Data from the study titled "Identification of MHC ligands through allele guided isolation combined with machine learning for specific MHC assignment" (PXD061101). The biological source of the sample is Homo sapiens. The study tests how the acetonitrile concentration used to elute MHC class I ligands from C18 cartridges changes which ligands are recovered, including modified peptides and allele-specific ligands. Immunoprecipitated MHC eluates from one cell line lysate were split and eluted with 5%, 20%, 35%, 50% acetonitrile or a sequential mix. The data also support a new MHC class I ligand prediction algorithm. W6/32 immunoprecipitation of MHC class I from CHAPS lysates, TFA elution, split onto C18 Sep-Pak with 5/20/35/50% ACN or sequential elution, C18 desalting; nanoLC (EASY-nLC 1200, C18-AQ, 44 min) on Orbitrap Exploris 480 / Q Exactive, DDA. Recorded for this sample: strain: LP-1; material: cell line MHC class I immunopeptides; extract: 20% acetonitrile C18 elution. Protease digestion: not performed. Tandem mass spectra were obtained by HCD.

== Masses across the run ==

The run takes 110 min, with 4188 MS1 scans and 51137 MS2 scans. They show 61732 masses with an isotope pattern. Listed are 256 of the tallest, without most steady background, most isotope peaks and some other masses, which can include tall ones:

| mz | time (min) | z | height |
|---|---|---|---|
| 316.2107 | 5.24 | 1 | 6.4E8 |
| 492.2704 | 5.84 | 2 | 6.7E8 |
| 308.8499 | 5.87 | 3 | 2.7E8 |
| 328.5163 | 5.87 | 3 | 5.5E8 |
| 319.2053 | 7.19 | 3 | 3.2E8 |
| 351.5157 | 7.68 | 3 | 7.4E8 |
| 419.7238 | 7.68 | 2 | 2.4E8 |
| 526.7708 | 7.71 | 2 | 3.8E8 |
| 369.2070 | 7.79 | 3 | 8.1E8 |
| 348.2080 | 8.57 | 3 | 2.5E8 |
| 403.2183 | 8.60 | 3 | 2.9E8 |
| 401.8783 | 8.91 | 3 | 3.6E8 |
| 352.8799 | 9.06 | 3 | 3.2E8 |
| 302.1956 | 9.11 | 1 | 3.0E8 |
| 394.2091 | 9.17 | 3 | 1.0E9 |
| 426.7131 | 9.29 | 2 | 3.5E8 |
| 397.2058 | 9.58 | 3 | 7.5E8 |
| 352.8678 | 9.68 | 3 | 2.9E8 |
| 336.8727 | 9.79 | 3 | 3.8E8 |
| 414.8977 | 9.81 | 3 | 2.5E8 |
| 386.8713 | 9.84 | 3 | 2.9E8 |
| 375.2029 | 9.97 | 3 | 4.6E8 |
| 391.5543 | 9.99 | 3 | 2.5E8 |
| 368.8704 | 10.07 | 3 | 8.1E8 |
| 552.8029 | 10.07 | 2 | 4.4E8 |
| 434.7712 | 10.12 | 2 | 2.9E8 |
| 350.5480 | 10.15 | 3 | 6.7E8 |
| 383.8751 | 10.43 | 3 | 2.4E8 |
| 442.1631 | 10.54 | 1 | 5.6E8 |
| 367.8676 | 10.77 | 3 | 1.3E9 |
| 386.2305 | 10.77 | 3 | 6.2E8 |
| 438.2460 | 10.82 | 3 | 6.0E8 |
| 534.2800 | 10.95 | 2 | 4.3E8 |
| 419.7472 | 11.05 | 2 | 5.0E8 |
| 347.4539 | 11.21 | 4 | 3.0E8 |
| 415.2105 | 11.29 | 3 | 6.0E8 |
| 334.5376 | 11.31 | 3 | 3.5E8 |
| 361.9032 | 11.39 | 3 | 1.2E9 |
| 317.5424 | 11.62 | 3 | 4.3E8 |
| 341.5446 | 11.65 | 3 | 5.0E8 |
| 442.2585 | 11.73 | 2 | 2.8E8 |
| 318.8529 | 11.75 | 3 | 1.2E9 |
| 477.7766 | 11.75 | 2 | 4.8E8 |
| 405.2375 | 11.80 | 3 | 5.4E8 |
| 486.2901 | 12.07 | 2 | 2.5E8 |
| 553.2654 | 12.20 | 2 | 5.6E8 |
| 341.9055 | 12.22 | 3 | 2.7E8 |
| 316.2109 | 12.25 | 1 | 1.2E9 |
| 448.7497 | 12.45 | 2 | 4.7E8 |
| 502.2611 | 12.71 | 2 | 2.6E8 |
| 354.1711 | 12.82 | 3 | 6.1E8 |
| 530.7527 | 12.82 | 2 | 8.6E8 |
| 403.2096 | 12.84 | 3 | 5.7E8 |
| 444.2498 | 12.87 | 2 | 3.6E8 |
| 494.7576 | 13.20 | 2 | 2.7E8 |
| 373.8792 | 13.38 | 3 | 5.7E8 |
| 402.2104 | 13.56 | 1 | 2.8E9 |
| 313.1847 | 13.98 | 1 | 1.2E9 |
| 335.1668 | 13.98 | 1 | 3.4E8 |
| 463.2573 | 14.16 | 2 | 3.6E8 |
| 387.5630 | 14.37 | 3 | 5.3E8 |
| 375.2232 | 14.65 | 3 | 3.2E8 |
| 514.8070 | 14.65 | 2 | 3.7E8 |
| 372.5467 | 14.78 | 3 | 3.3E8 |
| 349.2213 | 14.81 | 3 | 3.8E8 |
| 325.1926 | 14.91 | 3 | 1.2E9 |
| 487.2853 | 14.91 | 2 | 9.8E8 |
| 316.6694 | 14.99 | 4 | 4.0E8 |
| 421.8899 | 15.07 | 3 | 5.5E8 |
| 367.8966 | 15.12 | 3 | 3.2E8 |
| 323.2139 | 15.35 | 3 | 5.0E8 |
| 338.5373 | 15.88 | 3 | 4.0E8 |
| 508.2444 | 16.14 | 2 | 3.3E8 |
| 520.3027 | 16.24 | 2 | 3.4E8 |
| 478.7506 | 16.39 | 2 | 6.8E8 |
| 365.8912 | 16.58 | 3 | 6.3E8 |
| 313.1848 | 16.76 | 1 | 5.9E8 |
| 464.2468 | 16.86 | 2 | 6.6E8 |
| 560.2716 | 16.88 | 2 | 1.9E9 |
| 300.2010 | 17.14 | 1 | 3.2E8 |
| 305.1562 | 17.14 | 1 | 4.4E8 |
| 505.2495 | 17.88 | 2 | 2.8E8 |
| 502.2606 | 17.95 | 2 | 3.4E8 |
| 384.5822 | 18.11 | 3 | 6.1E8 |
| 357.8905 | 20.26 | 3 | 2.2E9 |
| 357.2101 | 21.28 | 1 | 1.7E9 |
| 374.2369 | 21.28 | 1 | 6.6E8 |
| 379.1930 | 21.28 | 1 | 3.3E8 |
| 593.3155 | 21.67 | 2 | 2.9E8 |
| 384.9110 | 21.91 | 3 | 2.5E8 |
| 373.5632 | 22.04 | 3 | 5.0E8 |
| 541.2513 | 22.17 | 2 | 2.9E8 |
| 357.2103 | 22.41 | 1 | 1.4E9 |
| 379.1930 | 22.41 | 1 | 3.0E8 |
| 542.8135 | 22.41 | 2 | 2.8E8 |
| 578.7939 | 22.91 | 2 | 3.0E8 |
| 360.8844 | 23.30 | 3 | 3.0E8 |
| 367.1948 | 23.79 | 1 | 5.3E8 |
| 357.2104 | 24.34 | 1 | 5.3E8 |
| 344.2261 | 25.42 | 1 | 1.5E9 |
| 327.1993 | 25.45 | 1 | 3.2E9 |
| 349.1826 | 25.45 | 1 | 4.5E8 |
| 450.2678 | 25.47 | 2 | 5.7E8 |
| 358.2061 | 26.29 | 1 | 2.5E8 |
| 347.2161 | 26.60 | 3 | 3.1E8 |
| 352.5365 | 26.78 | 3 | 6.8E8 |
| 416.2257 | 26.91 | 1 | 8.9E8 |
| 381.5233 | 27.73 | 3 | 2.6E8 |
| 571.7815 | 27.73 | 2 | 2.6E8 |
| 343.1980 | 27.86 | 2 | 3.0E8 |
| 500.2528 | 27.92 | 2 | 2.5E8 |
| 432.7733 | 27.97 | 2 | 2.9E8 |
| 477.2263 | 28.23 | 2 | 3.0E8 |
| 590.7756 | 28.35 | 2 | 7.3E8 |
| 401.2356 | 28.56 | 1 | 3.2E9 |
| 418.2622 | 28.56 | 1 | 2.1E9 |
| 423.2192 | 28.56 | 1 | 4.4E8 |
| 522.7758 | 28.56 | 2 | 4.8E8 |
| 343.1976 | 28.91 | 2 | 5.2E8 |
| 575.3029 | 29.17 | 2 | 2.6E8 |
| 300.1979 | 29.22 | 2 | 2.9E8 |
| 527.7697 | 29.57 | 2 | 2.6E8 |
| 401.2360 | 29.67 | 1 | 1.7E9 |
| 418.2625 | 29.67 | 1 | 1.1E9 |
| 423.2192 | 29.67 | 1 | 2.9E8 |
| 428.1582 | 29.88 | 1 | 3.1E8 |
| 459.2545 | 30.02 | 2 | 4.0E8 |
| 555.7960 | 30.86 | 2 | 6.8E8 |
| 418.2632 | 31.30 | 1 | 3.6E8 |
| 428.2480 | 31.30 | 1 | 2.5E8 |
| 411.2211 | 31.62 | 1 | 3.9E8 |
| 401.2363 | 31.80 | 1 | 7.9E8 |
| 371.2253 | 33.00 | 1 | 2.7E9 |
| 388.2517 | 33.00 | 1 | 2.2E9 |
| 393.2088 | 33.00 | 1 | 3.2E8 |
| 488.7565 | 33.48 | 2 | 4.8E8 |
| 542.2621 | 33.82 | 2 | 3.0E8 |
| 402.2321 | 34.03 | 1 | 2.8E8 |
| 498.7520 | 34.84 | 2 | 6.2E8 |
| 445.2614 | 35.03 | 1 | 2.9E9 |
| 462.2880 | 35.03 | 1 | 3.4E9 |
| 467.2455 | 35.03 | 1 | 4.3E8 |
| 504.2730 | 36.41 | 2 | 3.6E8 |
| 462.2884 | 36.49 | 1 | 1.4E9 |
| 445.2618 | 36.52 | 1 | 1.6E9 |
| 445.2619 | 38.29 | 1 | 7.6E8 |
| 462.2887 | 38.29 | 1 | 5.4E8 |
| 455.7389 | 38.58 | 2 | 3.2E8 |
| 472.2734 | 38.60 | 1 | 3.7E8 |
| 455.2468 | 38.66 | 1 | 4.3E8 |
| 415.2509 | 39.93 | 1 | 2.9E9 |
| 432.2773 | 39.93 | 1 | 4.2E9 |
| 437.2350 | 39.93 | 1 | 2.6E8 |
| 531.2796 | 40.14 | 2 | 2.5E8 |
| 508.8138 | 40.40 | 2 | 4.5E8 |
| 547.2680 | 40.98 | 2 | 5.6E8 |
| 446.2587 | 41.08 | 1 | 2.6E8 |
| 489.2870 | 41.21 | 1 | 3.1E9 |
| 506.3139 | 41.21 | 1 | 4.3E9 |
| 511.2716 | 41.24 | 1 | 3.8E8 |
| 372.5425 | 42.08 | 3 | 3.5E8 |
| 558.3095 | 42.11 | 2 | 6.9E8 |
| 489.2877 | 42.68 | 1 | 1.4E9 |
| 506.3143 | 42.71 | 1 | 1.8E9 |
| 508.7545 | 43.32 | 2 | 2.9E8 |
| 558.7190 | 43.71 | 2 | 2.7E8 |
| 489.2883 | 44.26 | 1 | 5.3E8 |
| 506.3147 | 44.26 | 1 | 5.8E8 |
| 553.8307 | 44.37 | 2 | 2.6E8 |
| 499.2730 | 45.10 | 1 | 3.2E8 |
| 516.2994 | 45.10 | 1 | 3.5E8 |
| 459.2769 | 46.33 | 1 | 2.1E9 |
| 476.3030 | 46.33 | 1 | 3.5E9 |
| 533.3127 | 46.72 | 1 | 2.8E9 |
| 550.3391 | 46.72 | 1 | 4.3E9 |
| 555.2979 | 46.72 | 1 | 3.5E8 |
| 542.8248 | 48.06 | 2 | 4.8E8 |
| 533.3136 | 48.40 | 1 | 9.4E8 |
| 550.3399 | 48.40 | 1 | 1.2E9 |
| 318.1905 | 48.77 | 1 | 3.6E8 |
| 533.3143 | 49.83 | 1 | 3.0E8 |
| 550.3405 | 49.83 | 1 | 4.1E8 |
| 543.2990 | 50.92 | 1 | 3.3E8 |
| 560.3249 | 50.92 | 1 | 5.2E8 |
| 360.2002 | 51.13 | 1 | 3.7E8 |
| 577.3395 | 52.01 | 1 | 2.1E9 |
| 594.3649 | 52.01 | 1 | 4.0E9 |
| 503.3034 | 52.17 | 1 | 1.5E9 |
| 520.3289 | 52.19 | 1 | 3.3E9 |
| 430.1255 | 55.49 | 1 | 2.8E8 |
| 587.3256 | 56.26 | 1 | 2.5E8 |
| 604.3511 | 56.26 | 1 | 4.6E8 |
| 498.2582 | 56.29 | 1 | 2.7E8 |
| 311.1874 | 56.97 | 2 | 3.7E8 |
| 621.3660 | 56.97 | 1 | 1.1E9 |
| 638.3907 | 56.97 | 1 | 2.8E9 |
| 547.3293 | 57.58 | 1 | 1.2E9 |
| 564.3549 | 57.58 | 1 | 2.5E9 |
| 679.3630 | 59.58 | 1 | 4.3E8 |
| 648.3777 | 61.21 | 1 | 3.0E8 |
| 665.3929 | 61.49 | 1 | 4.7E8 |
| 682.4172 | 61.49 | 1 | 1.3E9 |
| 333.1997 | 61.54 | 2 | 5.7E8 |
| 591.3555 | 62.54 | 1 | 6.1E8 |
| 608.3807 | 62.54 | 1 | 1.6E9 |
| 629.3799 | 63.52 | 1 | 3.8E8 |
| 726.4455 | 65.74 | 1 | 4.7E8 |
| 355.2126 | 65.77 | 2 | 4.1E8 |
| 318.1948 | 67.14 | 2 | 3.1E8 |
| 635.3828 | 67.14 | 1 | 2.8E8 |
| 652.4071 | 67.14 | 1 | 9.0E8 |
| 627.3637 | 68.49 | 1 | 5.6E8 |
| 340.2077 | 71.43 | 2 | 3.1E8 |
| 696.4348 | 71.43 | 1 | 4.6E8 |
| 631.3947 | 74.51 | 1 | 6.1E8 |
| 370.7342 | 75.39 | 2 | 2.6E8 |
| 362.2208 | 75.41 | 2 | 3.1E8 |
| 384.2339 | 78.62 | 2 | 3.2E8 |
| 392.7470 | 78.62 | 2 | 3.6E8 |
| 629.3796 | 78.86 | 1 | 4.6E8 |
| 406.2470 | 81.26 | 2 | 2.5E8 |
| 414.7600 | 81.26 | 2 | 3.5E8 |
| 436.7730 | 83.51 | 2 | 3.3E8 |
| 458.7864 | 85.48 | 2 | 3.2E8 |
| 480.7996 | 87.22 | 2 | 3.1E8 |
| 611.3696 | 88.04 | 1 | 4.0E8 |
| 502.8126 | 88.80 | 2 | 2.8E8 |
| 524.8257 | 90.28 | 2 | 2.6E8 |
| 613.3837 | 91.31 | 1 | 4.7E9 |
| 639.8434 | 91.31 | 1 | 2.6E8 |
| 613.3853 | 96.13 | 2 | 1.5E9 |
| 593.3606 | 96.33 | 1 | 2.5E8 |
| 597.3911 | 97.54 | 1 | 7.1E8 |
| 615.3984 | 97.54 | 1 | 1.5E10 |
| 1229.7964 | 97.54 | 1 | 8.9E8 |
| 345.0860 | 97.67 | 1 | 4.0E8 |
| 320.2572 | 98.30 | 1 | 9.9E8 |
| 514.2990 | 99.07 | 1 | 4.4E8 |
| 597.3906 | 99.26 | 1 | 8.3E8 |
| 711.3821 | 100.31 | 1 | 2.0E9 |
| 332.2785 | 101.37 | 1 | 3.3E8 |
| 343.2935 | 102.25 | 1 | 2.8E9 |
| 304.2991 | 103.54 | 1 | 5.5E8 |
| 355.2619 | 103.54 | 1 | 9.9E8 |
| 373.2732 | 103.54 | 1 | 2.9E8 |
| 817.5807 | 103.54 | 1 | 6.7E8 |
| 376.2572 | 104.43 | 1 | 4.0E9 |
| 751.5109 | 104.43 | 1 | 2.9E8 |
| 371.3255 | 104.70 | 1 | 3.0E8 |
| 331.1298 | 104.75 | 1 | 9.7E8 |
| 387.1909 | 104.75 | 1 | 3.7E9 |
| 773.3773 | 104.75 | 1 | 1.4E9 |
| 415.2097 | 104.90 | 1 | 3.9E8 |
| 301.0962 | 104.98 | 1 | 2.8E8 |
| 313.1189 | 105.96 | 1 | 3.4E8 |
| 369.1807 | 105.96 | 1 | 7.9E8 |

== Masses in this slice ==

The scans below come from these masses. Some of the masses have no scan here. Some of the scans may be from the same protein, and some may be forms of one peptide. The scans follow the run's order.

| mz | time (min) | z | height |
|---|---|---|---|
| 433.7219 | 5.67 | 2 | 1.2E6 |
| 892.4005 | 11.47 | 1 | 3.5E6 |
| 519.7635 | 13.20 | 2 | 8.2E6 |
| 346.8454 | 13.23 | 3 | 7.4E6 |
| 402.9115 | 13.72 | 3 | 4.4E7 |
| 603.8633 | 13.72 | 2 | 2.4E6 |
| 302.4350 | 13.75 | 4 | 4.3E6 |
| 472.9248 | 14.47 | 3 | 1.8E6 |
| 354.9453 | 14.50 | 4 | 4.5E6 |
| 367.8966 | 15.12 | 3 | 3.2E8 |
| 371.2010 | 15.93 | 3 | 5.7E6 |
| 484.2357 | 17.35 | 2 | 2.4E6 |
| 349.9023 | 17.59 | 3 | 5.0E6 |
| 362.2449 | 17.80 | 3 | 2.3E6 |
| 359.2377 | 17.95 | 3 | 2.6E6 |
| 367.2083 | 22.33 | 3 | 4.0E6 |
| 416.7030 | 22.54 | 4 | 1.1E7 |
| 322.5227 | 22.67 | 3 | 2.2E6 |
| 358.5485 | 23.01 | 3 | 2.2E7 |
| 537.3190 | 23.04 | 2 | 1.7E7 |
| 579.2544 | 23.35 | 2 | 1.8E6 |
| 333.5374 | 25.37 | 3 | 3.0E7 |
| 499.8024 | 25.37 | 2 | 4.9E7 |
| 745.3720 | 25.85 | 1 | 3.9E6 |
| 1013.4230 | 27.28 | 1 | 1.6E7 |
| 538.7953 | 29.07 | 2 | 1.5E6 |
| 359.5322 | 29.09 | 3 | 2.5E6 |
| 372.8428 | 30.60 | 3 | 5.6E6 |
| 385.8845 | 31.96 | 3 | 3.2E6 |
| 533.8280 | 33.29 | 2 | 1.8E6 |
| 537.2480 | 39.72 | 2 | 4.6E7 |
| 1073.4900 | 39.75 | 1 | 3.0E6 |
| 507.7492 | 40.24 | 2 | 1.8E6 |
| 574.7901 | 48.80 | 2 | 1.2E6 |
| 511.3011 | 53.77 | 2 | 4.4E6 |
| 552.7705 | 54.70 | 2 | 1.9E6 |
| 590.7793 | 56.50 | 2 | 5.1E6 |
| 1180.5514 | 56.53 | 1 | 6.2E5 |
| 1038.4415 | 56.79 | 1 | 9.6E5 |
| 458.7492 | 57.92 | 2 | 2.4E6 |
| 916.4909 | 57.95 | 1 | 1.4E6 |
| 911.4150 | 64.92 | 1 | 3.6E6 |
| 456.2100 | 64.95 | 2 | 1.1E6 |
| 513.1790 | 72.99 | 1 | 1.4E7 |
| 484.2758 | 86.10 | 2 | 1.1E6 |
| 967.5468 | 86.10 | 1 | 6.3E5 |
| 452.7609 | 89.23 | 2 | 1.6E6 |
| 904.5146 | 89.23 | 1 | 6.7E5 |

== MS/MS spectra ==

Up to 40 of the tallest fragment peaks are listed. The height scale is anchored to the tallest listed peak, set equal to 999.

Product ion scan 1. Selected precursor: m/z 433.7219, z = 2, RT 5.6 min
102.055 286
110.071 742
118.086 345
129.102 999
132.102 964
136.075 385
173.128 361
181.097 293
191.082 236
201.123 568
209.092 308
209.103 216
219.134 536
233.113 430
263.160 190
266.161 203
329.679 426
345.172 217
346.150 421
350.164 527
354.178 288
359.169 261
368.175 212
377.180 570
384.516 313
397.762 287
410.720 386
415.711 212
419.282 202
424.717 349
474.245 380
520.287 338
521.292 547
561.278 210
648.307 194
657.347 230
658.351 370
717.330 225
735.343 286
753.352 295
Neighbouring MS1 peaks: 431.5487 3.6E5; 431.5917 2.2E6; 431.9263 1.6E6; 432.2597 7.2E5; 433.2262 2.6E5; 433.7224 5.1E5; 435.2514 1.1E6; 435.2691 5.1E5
Possible sequences:
- (pyro)-QPHKSSSL: high
Fragment annotation: 110.07 imm H; 132.10 y1; 181.10 a2; 191.08 b2-H2O; 201.12 y2-H2O; 209.09 b2; 219.13 y2; 266.16 HK internal; 329.68 y6^2; 346.15 b3; 359.17 b7-H2O^2; 368.18 b7^2; 424.72 precursor-H2O^2; 474.25 b4; 521.29 y5; 561.28 b5; 648.31 b6; 658.35 y6; 717.33 b7-H2O; 735.34 b7

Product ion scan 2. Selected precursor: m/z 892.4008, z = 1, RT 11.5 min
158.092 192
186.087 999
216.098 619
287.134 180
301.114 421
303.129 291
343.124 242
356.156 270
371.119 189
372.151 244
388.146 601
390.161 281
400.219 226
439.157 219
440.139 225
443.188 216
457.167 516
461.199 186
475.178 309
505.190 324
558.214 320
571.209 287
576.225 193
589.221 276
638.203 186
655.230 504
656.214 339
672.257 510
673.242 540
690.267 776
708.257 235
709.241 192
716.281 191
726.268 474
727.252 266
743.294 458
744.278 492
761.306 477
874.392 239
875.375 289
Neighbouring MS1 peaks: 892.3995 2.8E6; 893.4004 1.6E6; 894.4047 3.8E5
Possible sequences:
- NADSSNTAL: high
Fragment annotation: 158.09 a2; 186.09 b2; 216.10 NT internal; 287.13 NTA internal; 301.11 b3; 303.13 SNT internal; 371.12 b4-NH3; 388.15 b4; 390.16 SSNT internal; 400.22 y4-H2O; 457.17 b5-H2O; 475.18 b5; 571.21 b6-H2O; 589.22 b6; 672.26 b7-H2O; 673.24 b7-NH3; 690.27 b7; 743.29 b8-H2O; 744.28 b8-NH3; 761.31 b8; 874.39 precursor-H2O; 875.38 precursor-NH3

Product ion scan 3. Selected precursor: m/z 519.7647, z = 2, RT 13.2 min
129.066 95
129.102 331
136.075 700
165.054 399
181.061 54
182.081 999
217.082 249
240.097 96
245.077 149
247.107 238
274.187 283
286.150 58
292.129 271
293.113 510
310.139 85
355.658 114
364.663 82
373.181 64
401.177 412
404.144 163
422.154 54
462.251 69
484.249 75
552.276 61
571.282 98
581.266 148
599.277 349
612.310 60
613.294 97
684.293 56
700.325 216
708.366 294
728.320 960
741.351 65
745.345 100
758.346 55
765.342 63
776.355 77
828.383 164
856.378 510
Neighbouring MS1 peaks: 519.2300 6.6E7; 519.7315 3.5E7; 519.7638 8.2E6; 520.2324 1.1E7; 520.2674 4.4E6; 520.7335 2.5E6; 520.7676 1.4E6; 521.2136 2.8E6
Possible sequences:
- DSKGVYDVR: fairly high
Fragment annotation: 136.08 imm Y; 274.19 y2; 462.25 y8^2; 552.28 y4; 708.37 y6; 765.34 b7

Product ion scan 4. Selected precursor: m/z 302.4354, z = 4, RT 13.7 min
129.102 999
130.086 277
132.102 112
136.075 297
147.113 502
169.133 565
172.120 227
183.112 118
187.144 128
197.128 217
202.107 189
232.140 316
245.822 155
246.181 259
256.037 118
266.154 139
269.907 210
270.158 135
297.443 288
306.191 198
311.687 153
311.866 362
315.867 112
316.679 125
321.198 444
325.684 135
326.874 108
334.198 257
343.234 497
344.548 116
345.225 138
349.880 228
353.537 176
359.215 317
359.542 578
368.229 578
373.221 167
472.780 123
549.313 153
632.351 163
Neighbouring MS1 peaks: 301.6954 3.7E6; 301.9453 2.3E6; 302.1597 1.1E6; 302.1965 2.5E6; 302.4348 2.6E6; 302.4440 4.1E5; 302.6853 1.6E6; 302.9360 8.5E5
Possible sequences:
- RTKYTITPVK: high
Fragment annotation: 129.10 y1-H2O; 130.09 y1-NH3; 136.08 imm Y; 147.11 y1; 172.12 y3^2; 246.18 y2; 266.15 b4-H2O^2; 316.68 b5-H2O^2; 321.20 y6-NH3^2; 325.68 b5^2; 343.23 y3; 373.22 b6-H2O^2; 549.31 b4; 632.35 b5-H2O

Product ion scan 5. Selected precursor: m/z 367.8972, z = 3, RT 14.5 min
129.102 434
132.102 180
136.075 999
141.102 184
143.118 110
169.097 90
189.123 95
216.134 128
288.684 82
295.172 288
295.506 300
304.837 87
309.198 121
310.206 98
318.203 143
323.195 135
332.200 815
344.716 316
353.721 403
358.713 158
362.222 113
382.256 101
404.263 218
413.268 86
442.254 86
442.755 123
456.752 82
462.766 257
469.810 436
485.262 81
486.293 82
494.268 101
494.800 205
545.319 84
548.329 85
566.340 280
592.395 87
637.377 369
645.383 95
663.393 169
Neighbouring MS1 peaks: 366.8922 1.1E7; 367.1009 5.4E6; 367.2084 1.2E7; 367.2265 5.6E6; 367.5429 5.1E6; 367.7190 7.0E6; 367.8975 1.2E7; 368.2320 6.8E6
Possible sequences:
- KPRPPPLSPL: medium
Fragment annotation: 132.10 y1; 288.68 b5^2; 362.22 precursor-NH3^3; 382.26 b3

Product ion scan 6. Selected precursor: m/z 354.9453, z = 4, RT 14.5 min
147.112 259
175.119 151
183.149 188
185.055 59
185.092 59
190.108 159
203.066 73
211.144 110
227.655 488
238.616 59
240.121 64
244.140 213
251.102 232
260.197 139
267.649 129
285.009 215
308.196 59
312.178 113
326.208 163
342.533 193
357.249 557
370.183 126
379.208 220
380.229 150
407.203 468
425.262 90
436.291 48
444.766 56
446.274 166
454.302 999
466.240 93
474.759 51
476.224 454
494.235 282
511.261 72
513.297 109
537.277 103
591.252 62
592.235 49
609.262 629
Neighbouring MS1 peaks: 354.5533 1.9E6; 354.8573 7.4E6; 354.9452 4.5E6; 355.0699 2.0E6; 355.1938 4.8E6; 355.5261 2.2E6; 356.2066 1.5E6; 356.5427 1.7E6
Possible sequences:
- DYLHRHGIIHR: fairly high
Fragment annotation: 175.12 y1; 251.10 a2; 312.18 y2; 342.53 y8^3; 380.23 y9^3; 425.26 y3; 444.77 y7^2; 513.30 y8^2

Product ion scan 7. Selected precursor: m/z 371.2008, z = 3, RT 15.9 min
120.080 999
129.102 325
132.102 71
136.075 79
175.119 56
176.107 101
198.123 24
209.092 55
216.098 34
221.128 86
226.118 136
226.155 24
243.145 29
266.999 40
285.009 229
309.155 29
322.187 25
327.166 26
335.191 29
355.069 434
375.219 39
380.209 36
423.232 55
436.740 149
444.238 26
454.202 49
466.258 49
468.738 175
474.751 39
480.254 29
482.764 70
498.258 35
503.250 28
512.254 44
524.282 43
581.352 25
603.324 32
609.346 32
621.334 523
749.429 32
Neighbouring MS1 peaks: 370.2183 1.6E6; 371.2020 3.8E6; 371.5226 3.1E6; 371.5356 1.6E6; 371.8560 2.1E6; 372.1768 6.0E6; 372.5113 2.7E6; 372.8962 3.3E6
Possible sequences:
- FTNKPTTFR: high
Fragment annotation: 120.08 imm F; 175.12 y1; 216.10 TN internal; 221.13 a2; 226.16 KP internal; 243.15 NK internal; 322.19 y2; 375.22 y6^2; 423.23 y3; 482.76 y8^2; 524.28 y4; 603.32 y5-H2O; 621.33 y5; 749.43 y6

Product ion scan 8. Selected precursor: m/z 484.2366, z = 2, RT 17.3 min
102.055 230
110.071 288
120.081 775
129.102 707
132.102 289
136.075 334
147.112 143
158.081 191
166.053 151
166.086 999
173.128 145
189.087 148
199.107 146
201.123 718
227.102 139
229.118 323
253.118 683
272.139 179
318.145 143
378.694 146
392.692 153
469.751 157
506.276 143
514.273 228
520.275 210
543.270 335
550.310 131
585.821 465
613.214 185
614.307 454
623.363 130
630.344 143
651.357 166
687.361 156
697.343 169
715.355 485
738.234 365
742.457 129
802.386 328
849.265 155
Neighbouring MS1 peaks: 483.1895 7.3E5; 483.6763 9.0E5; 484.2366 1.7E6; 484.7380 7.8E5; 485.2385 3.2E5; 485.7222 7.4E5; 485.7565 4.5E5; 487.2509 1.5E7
Possible sequences:
- RPAM(ox)AATSF: high
Fragment annotation: 120.08 imm F; 166.09 y1; 253.12 y2; 272.14 b5^2; 392.69 b8-H2O^2; 543.27 b5; 550.31 b6-CH4SO; 614.31 b6; 651.36 b7-CH4SO; 687.36 a7; 697.34 b7-H2O; 715.36 b7; 802.39 b8

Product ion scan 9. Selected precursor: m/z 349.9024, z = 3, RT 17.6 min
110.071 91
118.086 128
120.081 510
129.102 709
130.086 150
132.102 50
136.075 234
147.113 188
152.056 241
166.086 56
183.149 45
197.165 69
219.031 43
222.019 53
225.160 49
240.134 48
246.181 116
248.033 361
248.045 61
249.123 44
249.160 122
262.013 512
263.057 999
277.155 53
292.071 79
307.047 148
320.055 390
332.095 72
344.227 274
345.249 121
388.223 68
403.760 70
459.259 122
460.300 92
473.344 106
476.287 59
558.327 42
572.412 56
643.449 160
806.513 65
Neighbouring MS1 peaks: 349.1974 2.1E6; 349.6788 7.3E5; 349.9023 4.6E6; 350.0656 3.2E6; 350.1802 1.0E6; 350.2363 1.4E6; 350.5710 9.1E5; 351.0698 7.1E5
Possible sequences:
- KLYAVKVVK: high
Fragment annotation: 129.10 y1-H2O; 130.09 y1-NH3; 136.08 imm Y; 147.11 y1; 225.16 b2-NH3; 246.18 y2; 344.23 precursor-NH3^3; 345.25 y3; 388.22 b3-NH3; 403.76 y7^2; 459.26 b4-NH3; 460.30 y8^2; 473.34 y4; 476.29 b4; 558.33 b5-NH3; 572.41 y5; 643.45 y6; 806.51 y7

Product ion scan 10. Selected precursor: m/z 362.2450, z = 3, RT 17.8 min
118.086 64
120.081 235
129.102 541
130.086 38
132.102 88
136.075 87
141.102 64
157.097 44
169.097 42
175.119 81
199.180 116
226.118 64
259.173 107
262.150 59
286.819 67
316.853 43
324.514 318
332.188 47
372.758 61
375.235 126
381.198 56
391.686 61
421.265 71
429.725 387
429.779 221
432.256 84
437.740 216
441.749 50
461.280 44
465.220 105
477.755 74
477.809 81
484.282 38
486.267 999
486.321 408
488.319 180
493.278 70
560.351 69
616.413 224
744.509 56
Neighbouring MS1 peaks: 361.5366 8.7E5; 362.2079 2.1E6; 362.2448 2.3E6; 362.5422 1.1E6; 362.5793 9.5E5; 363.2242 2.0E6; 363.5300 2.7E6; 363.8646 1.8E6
Possible sequences:
- ILNKKLLSR: high
Fragment annotation: 175.12 y1; 199.18 a2; 262.15 y2; 372.76 y6^2; 375.24 y3; 421.27 y7-NH3^2; 429.78 y7^2; 477.81 y8-NH3^2; 486.32 y8^2; 488.32 y4; 616.41 y5; 744.51 y6

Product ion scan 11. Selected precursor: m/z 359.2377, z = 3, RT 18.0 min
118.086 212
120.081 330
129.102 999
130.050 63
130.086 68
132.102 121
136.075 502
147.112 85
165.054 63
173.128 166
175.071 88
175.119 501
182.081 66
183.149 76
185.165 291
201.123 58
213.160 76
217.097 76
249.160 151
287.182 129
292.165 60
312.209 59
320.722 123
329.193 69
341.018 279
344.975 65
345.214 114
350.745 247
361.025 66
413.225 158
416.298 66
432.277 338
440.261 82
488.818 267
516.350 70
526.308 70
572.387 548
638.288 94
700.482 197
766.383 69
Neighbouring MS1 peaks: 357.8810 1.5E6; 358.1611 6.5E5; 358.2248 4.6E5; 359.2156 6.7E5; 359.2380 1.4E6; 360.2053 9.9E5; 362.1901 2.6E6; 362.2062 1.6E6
Possible sequences:
- VLYKGVLKR: high
Fragment annotation: 136.08 imm Y; 175.12 y1; 185.17 a2; 213.16 b2; 292.17 YK internal; 350.75 y6^2; 416.30 y3; 432.28 y7^2; 488.82 y8^2; 572.39 y5; 700.48 y6

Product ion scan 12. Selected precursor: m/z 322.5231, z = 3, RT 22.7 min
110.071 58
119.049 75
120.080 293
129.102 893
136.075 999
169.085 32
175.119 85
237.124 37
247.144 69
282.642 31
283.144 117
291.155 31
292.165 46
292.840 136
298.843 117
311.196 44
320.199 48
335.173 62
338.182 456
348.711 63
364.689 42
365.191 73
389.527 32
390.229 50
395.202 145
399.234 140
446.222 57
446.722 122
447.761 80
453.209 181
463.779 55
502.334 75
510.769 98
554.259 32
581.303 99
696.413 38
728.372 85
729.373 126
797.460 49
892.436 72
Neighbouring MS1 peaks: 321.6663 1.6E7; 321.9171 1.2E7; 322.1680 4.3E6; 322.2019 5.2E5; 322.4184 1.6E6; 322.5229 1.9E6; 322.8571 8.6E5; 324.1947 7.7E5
Possible sequences:
- APTGHTLRL: high
Fragment annotation: 110.07 imm H; 298.84 y8^3; 311.20 y5-H2O^2; 320.20 y5^2; 348.71 y6^2; 390.23 y7-H2O^2; 399.23 y7^2; 447.76 y8^2; 502.33 y4; 696.41 y6; 797.46 y7

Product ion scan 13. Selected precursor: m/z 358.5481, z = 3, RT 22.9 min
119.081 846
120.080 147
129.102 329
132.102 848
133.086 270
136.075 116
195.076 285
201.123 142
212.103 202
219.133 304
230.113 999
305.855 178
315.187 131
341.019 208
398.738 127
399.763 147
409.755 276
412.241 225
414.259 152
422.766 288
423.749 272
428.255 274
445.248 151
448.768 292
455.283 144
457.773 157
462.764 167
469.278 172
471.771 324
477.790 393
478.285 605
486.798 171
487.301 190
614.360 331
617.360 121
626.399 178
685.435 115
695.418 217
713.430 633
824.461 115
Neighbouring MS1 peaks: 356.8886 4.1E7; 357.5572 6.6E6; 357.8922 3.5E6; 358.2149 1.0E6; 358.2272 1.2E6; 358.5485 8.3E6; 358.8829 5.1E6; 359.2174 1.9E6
Possible sequences:
- TQVKRLESL: high
Fragment annotation: 132.10 y1; 201.12 y2-H2O; 212.10 b2-H2O; 219.13 y2; 230.11 b2; 422.77 y7^2; 428.26 b7^2; 462.76 b8-H2O^2; 471.77 b8^2; 477.79 y8-H2O^2; 478.29 y8-NH3^2; 486.80 y8^2; 487.30 y8^2 13C; 617.36 y5

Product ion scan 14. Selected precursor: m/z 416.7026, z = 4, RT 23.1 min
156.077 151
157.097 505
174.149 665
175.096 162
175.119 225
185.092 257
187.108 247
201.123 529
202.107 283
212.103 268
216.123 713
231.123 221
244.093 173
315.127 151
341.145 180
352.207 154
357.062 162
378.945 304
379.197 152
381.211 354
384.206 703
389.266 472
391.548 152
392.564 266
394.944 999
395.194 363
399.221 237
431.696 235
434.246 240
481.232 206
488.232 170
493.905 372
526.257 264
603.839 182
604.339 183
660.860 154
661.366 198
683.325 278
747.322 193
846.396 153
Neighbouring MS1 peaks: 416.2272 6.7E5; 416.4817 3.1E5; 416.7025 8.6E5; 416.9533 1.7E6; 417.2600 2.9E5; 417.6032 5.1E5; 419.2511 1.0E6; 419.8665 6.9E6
Possible sequences: unknown

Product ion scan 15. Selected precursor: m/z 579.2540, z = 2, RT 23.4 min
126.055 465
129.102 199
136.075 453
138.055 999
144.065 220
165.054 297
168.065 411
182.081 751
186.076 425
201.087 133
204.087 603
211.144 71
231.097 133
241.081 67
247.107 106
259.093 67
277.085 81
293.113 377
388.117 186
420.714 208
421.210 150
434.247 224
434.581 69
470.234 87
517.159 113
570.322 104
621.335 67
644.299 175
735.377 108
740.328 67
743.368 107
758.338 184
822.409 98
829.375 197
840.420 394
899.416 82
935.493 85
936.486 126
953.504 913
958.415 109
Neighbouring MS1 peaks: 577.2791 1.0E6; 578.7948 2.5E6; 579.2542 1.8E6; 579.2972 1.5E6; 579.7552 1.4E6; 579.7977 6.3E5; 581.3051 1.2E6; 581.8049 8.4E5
Possible sequences:
- EEM(ox)EKIAEY: fairly high
Fragment annotation: 136.08 imm Y; 182.08 y1; 231.10 a2; 241.08 b2-H2O; 259.09 b2; 293.11 y2-H2O; 388.12 b3-H2O; 517.16 b4-H2O; 758.34 b6-H2O; 829.38 b7-H2O; 899.42 y7; 958.42 b8-H2O

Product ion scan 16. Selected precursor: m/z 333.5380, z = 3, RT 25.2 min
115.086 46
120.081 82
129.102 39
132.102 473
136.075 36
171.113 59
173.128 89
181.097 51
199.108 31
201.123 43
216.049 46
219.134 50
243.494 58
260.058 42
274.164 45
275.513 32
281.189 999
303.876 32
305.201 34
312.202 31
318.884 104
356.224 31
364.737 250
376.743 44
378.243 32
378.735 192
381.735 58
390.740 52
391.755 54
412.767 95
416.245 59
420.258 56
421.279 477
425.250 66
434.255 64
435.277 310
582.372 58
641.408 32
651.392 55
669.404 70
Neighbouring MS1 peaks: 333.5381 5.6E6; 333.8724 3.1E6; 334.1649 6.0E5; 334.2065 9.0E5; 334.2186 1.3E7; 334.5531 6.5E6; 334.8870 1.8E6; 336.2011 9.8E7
Possible sequences:
- SPRKLPTSL: fairly high
Fragment annotation: 132.10 y1; 201.12 y2-H2O; 219.13 y2; 381.74 b7-H2O^2; 390.74 b7^2; 425.25 b8-H2O^2; 434.26 b8^2; 582.37 b5

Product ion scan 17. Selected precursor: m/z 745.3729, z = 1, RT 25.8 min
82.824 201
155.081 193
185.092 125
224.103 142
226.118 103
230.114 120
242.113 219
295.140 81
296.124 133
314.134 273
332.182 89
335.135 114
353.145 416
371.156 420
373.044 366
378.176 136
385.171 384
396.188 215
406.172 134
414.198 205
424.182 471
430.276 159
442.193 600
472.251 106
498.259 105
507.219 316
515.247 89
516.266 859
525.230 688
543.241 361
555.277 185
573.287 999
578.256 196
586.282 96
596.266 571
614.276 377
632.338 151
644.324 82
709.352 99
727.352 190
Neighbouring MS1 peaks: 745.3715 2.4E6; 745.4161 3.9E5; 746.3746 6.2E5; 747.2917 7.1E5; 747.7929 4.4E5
Possible sequences:
- TAGPSEAL: high
Fragment annotation: 155.08 GP internal; 185.09 PS internal; 224.10 GPS-H2O internal; 226.12 AGP internal; 230.11 b3; 242.11 GPS internal; 296.12 PSE-H2O internal; 314.13 PSE internal; 332.18 y3; 371.16 GPSE internal; 385.17 PSEA internal; 396.19 b5-H2O; 414.20 b5; 498.26 y5-H2O; 515.25 a6; 516.27 y5; 525.23 b6-H2O; 543.24 b6; 555.28 y6-H2O; 573.29 y6; 586.28 a7; 596.27 b7-H2O; 614.28 b7; 644.32 y7

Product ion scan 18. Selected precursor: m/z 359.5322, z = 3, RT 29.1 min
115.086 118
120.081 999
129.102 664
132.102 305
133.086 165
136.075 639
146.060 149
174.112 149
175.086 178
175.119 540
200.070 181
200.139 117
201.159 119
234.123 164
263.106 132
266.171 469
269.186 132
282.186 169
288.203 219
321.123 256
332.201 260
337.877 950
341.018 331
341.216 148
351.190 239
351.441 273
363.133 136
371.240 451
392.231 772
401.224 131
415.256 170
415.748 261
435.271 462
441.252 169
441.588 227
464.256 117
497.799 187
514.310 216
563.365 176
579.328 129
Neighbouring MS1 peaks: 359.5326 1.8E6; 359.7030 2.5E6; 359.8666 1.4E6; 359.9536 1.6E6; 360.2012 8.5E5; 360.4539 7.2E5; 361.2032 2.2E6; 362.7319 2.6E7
Possible sequences:
- DNQGVKFLR: high
Fragment annotation: 120.08 imm F; 175.12 y1; 282.19 y4^2; 288.20 y2; 415.75 y7-NH3^2; 435.27 y3; 563.37 y4

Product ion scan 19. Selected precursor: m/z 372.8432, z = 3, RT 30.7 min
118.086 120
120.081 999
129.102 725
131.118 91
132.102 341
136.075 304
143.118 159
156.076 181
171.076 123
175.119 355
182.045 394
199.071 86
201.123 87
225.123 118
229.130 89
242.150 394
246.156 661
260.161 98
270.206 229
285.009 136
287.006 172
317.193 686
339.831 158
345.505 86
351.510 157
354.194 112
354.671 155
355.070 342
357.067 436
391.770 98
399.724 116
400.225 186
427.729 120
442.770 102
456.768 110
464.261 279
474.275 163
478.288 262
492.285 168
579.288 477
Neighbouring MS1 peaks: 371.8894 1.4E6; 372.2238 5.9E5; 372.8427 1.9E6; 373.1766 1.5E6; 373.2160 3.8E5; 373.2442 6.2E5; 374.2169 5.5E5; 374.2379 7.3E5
Possible sequences:
- DM(ox)FKDFAAR: high
Fragment annotation: 120.08 imm F; 175.12 y1; 199.07 b2-CH4SO; 229.13 y2-NH3; 246.16 y2; 317.19 y3; 351.51 precursor-CH4SO^3; 354.19 y6^2; 427.73 y7^2; 464.26 y4; 579.29 y5

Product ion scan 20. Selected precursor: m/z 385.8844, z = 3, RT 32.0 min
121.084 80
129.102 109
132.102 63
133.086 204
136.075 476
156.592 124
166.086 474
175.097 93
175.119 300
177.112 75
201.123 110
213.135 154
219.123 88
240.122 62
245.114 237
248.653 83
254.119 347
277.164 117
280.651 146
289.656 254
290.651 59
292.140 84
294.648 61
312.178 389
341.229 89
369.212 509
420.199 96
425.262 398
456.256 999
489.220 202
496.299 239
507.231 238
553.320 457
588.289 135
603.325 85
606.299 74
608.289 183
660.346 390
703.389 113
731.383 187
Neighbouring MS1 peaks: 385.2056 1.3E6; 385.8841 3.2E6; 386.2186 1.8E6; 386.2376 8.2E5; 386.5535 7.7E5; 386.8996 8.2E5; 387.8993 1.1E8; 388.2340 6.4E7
Possible sequences:
- RLADFGALHR: high
Fragment annotation: 156.59 y2^2; 175.12 y1; 213.14 y3^2; 248.65 y4^2; 277.16 y5^2; 312.18 y2; 341.23 b3; 425.26 y3; 456.26 b4; 496.30 y4; 553.32 y5; 603.33 b5; 660.35 b6; 703.39 a7; 731.38 b7

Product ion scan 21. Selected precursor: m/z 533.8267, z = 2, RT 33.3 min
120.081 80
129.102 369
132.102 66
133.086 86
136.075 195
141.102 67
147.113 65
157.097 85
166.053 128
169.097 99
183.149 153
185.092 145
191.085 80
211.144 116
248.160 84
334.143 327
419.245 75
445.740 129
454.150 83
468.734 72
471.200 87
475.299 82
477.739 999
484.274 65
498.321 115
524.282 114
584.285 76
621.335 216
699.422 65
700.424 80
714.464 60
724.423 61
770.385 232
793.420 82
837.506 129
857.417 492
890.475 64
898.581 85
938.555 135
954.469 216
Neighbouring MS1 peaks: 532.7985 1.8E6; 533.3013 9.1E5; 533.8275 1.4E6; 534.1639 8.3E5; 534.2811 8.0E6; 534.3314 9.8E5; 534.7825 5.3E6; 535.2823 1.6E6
Possible sequences:
- KTLYTLVTK: fairly high
Fragment annotation: 129.10 y1-H2O; 136.08 imm Y; 147.11 y1; 248.16 y2; 724.42 y6; 837.51 y7; 938.56 y8
Likely also present: IPSSVIHPAM(ox), charge 2, m/z 534.28; its peaks: 166.05 y1; 211.14 b2; 334.14 y3; 471.20 y4; 484.27 b5; 584.29 y5; 770.39 y7; 857.42 y8; 954.47 y9

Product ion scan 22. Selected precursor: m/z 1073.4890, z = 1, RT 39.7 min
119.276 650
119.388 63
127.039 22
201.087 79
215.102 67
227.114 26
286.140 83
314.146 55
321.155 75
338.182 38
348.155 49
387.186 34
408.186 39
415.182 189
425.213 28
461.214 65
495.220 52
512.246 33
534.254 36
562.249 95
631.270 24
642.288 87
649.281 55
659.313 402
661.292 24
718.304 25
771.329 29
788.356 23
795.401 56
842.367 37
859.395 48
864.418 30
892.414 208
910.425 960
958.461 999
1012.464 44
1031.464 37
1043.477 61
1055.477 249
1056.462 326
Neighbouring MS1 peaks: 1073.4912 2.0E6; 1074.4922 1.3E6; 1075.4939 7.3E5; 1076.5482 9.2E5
Possible sequences:
- DVAEFSSRY: high
Fragment annotation: 201.09 AE internal; 215.10 b2; 286.14 b3; 338.18 y2; 348.16 AEF internal; 387.19 a4; 415.18 b4; 425.21 y3; 495.22 y4-NH3; 512.25 y4; 534.25 a5; 562.25 b5; 631.27 b6-H2O; 642.29 y5-NH3; 649.28 b6; 659.31 y5; 718.30 b7-H2O; 771.33 y6-NH3; 788.36 y6; 842.37 y7-NH3; 859.40 y7; 864.42 a8; 892.41 b8; 958.46 y8; 1055.48 precursor-H2O; 1056.46 precursor-NH3

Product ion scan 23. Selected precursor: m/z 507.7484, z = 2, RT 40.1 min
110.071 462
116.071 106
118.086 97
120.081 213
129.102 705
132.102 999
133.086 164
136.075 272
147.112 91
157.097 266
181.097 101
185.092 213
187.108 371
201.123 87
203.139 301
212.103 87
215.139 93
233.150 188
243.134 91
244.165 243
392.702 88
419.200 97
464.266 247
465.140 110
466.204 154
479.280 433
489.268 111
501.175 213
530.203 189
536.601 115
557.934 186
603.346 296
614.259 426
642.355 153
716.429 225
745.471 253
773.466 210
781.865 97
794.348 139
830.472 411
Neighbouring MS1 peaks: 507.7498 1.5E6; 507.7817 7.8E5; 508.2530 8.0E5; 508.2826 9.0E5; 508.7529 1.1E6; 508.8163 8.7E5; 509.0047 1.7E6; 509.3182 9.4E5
Possible sequences:
- SEHM(ox)LPTAL: high
Fragment annotation: 110.07 imm H; 132.10 y1; 203.14 y2; 501.18 b4; 614.26 b5; 794.35 b7-H2O

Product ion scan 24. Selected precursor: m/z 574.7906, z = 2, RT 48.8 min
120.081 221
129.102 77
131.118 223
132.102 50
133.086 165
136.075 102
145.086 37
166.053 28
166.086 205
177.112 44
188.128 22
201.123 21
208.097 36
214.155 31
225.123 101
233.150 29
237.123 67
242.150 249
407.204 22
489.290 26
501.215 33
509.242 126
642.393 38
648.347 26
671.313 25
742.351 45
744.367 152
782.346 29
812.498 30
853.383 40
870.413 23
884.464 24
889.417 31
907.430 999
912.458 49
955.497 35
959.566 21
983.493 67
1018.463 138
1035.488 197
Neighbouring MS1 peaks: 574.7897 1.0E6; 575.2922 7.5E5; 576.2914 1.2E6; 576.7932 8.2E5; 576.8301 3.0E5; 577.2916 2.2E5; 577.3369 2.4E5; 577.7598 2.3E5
Possible sequences:
- IQYSRYTAF: high
Fragment annotation: 120.08 imm F; 136.08 imm Y; 166.09 y1; 214.16 a2; 225.12 b2-NH3; 237.12 y2; 242.15 b2; 407.20 YSR internal; 509.24 y8-H2O^2; 648.35 b5; 744.37 y6; 884.46 a7; 889.42 y7-H2O; 907.43 y7; 912.46 b7; 955.50 a8; 983.49 b8; 1018.46 y8-NH3; 1035.49 y8

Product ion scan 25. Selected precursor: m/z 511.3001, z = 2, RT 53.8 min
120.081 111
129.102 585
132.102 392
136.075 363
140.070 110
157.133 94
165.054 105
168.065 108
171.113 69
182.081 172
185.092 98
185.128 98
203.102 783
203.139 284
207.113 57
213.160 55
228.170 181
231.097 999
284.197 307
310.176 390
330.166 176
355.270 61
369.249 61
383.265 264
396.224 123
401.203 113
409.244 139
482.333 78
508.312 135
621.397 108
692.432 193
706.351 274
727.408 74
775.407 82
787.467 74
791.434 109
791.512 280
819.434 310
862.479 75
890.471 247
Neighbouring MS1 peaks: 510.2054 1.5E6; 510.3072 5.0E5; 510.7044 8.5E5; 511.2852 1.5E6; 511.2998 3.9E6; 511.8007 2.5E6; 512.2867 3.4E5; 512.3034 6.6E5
Possible sequences:
- TEVAIVVKY: high
Fragment annotation: 136.08 imm Y; 157.13 AI-CO internal; 171.11 VA internal; 182.08 y1; 185.13 AI internal; 203.10 a2; 213.16 IV internal; 228.17 VK internal; 231.10 b2; 284.20 VAI internal; 310.18 y2; 330.17 b3; 383.27 VAIV internal; 401.20 b4; 409.24 y3; 508.31 y4; 621.40 y5; 692.43 y6

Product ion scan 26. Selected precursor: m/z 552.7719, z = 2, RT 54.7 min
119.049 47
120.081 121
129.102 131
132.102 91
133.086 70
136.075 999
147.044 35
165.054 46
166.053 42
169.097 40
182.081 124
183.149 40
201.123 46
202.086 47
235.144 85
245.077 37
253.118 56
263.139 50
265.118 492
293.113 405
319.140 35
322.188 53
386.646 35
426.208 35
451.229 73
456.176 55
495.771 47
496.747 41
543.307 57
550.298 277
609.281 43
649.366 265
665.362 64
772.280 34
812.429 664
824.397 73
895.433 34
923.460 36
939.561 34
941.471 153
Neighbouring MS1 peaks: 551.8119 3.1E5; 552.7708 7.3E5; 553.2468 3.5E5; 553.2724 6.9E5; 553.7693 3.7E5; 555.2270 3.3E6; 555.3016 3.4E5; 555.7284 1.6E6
Possible sequences:
- YEYVVERF: high
Fragment annotation: 120.08 imm F; 136.08 imm Y; 235.14 YV-CO internal; 263.14 YV internal; 265.12 a2; 293.11 b2; 322.19 y2; 451.23 y3; 456.18 b3; 550.30 y4; 649.37 y5; 812.43 y6; 923.46 y7-H2O; 941.47 y7

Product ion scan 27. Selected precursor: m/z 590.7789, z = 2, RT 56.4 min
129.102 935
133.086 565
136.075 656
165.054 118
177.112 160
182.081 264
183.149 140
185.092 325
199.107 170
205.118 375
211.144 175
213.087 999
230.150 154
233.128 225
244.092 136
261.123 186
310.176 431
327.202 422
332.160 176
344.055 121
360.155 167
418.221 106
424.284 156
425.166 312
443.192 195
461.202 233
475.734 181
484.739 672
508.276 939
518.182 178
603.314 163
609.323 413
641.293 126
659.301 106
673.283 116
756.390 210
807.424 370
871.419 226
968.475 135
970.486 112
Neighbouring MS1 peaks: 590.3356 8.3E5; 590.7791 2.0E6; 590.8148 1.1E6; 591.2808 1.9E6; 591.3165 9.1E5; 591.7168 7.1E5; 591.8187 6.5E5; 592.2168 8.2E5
Possible sequences:
- (pyro)-QTPDFTPTKY: high
Fragment annotation: 136.08 imm Y; 182.08 y1; 185.09 a2; 199.11 TP internal; 213.09 b2; 230.15 TK internal; 310.18 y2; 327.20 PTK internal; 360.16 PDF internal; 425.17 b4; 461.20 TPDF internal; 475.73 y8-H2O^2; 484.74 y8^2; 508.28 y4; 609.32 y5; 659.30 PDFTPT internal; 673.28 b6; 756.39 y6; 871.42 y7; 968.48 y8

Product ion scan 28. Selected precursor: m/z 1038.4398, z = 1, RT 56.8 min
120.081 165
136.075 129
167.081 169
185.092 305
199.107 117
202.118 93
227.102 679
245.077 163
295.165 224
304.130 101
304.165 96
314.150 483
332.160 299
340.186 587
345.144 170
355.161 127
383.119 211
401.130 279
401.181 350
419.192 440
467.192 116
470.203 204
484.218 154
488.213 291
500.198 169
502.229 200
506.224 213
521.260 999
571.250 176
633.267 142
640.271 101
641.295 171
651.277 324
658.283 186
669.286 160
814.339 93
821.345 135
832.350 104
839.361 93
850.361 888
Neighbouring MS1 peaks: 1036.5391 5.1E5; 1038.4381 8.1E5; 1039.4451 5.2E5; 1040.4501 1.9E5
Possible sequences:
- STPSFSSYY: fairly high
Fragment annotation: 120.08 imm F; 136.08 imm Y; 345.14 y2; 355.16 b4-H2O; 502.23 b5-H2O; 832.35 y7-H2O; 839.36 b8-H2O; 850.36 y7

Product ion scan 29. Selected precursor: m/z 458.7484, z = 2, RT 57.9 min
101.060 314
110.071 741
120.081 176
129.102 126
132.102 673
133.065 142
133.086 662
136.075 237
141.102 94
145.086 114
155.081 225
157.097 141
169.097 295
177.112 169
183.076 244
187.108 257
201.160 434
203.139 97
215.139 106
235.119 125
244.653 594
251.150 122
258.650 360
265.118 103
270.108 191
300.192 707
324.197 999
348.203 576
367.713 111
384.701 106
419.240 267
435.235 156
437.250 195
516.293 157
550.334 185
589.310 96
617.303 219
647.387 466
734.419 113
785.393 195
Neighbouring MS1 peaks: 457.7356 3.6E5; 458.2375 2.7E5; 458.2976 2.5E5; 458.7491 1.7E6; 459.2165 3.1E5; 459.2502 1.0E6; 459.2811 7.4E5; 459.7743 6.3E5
Possible sequences:
- (pyro)-QASPLHPAL: high
Fragment annotation: 110.07 imm H; 132.10 y1; 141.10 PA-CO internal; 155.08 a2; 169.10 PA internal; 183.08 b2; 203.14 y2; 235.12 HP internal; 251.15 LH internal; 270.11 b3; 300.19 y3; 324.20 y6^2; 348.20 PLH internal; 367.71 y7^2; 419.24 y4-H2O; 435.24 SPLH internal; 437.25 y4; 516.29 PLHPA internal; 550.33 y5; 589.31 a6; 617.30 b6; 647.39 y6; 734.42 y7; 785.39 b8

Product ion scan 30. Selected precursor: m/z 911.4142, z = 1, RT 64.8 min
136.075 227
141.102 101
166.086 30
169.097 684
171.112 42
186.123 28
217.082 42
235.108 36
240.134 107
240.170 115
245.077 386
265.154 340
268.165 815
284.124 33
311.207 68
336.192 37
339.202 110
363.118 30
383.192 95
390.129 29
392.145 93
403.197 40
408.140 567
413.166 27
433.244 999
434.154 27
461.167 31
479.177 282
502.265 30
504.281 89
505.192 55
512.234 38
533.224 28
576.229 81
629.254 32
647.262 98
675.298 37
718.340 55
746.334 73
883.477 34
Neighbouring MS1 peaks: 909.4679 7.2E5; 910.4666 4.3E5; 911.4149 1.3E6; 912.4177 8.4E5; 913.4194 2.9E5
Possible sequences:
- DEYAPAVF: high
Fragment annotation: 136.08 imm Y; 141.10 AP-CO internal; 166.09 y1; 169.10 AP internal; 171.11 AV internal; 217.08 a2; 235.11 YA internal; 240.13 APA internal; 245.08 b2; 265.15 y2; 268.17 PAV internal; 336.19 y3; 339.20 APAV internal; 403.20 YAPA internal; 408.14 b3; 433.24 y4; 461.17 b4-H2O; 479.18 b4; 504.28 y5; 576.23 b5; 629.25 b6-H2O; 647.26 b6; 718.34 a7; 746.33 b7

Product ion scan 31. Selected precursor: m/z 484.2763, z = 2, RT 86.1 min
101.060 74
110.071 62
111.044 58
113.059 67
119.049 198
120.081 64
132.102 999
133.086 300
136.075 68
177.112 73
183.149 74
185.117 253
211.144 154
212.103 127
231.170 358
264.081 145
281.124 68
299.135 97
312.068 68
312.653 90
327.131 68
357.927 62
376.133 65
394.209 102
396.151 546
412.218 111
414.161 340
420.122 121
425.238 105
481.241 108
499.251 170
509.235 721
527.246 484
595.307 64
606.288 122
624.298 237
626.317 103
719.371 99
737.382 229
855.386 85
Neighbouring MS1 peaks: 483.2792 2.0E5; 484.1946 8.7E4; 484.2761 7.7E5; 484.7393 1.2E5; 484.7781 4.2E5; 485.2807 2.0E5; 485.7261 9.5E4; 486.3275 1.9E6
Possible sequences:
- DPNSIPLVL: high
Fragment annotation: 132.10 y1; 183.15 IP-CO internal; 211.14 IP internal; 212.10 PN internal; 231.17 y2; 299.14 a3; 327.13 b3; 396.15 b4-H2O; 412.22 PNSI internal; 414.16 b4; 499.25 a5; 509.24 b5-H2O; 527.25 b5; 606.29 b6-H2O; 624.30 b6; 719.37 b7-H2O; 737.38 b7

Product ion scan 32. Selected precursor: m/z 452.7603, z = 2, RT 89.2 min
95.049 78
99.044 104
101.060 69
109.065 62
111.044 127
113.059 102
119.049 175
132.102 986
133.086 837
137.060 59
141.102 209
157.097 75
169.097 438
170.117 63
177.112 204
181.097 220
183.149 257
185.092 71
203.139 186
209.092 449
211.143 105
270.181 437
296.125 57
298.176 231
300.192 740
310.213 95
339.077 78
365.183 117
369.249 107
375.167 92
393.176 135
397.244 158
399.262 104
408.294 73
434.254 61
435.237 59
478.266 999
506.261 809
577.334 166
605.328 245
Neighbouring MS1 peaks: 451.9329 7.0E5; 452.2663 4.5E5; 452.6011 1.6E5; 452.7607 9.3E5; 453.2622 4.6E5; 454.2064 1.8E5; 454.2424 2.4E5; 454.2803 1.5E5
Possible sequences:
- (pyro)-QPSPIVPAL: high
Fragment annotation: 132.10 y1; 141.10 PA-CO internal; 157.10 PS-CO internal; 169.10 PA internal; 181.10 a2; 183.15 PI-CO internal; 185.09 PS internal; 203.14 y2; 209.09 b2; 211.14 PI internal; 296.13 b3; 298.18 SPI internal; 300.19 y3; 310.21 PIV internal; 365.18 a4; 375.17 b4-H2O; 393.18 b4; 397.24 SPIV internal; 399.26 y4; 478.27 a5; 506.26 b5; 577.33 a6; 605.33 b6

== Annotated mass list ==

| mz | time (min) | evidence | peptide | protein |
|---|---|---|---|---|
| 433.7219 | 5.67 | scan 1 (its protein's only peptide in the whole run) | (pyro)-QPHKSSSL | CCDC34 (rests on one peptide) |
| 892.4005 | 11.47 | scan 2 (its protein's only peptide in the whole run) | NADSSNTAL | OGT (rests on one peptide) |
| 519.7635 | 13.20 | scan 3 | DSKGVYDVR | URB1 |
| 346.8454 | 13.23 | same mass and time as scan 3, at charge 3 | DSKGVYDVR | URB1 |
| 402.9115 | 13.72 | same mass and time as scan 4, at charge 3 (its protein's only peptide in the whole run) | RTKYTITPVK | MRPL2 (rests on one peptide) |
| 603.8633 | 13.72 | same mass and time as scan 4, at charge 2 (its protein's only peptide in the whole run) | RTKYTITPVK | MRPL2 (rests on one peptide) |
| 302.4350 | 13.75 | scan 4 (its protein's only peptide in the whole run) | RTKYTITPVK | MRPL2 (rests on one peptide) |
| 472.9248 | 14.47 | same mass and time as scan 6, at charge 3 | DYLHRHGIIHR | MASTL |
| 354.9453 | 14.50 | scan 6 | DYLHRHGIIHR | MASTL |
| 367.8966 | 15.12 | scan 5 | KPRPPPLSPL (uncertain) | TRIP10, if the peptide is right |
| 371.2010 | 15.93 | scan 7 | FTNKPTTFR | MRPL43 |
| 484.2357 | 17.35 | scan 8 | RPAM(ox)AATSF | NSFL1C |
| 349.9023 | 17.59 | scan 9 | KLYAVKVVK | MASTL |
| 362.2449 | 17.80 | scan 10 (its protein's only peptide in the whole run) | ILNKKLLSR | C2CD2 (rests on one peptide) |
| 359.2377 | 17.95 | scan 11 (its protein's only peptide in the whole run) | VLYKGVLKR | NEPRO (rests on one peptide) |
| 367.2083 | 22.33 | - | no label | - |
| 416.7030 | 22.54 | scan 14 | no label | - |
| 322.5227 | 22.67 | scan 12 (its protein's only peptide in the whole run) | APTGHTLRL | GET3 (rests on one peptide) |
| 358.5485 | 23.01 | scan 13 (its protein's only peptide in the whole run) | TQVKRLESL | MYO18A (rests on one peptide) |
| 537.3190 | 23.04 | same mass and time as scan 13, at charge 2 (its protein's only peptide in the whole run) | TQVKRLESL | MYO18A (rests on one peptide) |
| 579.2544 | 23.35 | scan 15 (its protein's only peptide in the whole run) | EEM(ox)EKIAEY | CCDC9 (rests on one peptide) |
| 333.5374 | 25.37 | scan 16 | SPRKLPTSL | BAZ1B |
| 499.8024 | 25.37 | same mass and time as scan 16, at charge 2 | SPRKLPTSL | BAZ1B |
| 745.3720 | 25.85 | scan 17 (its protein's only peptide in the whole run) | TAGPSEAL | NOC2L (rests on one peptide) |
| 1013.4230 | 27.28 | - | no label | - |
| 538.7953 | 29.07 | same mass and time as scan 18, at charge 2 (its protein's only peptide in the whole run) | DNQGVKFLR | DGKH (or a close relative) (rests on one peptide) |
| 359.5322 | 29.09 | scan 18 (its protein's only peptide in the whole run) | DNQGVKFLR | DGKH (or a close relative) (rests on one peptide) |
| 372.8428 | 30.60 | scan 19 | DM(ox)FKDFAAR | PPFIBP1 |
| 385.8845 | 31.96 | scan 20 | RLADFGALHR | TARS2 |
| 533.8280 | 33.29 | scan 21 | KTLYTLVTK | URB1 |
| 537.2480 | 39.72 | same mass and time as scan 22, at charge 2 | DVAEFSSRY | DDX51 |
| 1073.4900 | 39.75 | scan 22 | DVAEFSSRY | DDX51 |
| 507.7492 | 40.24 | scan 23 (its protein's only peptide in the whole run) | SEHM(ox)LPTAL | THAP2 (rests on one peptide) |
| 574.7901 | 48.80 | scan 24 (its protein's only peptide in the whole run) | IQYSRYTAF | PAXIP1 (rests on one peptide) |
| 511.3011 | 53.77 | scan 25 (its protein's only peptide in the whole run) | TEVAIVVKY | PIEZO2 (rests on one peptide) |
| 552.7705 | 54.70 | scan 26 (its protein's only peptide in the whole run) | YEYVVERF | TUT4 (rests on one peptide) |
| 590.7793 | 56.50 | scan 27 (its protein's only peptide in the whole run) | (pyro)-QTPDFTPTKY | ZHX3 (rests on one peptide) |
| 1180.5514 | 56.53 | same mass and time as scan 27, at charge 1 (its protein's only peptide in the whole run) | (pyro)-QTPDFTPTKY | ZHX3 (rests on one peptide) |
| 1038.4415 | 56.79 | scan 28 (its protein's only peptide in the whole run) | STPSFSSYY | DNAJC15 (rests on one peptide) |
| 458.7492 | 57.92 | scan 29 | (pyro)-QASPLHPAL | GLMP |
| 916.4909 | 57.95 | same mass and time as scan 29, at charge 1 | (pyro)-QASPLHPAL | GLMP |
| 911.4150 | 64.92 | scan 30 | DEYAPAVF | GLMP |
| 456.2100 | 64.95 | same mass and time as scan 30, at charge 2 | DEYAPAVF | GLMP |
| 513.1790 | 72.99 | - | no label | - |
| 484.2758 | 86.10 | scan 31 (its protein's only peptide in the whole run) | DPNSIPLVL | CNOT6L (rests on one peptide) |
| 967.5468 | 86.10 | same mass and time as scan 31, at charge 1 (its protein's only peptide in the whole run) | DPNSIPLVL | CNOT6L (rests on one peptide) |
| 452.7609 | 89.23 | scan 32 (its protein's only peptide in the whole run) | (pyro)-QPSPIVPAL | CSPP1 (rests on one peptide) |
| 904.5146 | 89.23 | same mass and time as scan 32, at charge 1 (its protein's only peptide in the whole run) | (pyro)-QPSPIVPAL | CSPP1 (rests on one peptide) |

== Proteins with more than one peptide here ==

- Scans 3 and 21: 2 peptides of Nucleolar pre-ribosomal-associated protein 1 (URB1, O60287). These scans cover residues 177-185 and 187-195 of its 2271 residues.
- Scans 6 and 9: 2 peptides of Serine/threonine-protein kinase greatwall (MASTL, Q96GX5). These scans cover residues 57-65 and 145-155 of its 879 residues.
- Scans 29 and 30: 2 peptides of Glycosylated lysosomal membrane protein (GLMP, Q8WWB7). These scans cover residues 258-265 and 301-309 of its 406 residues.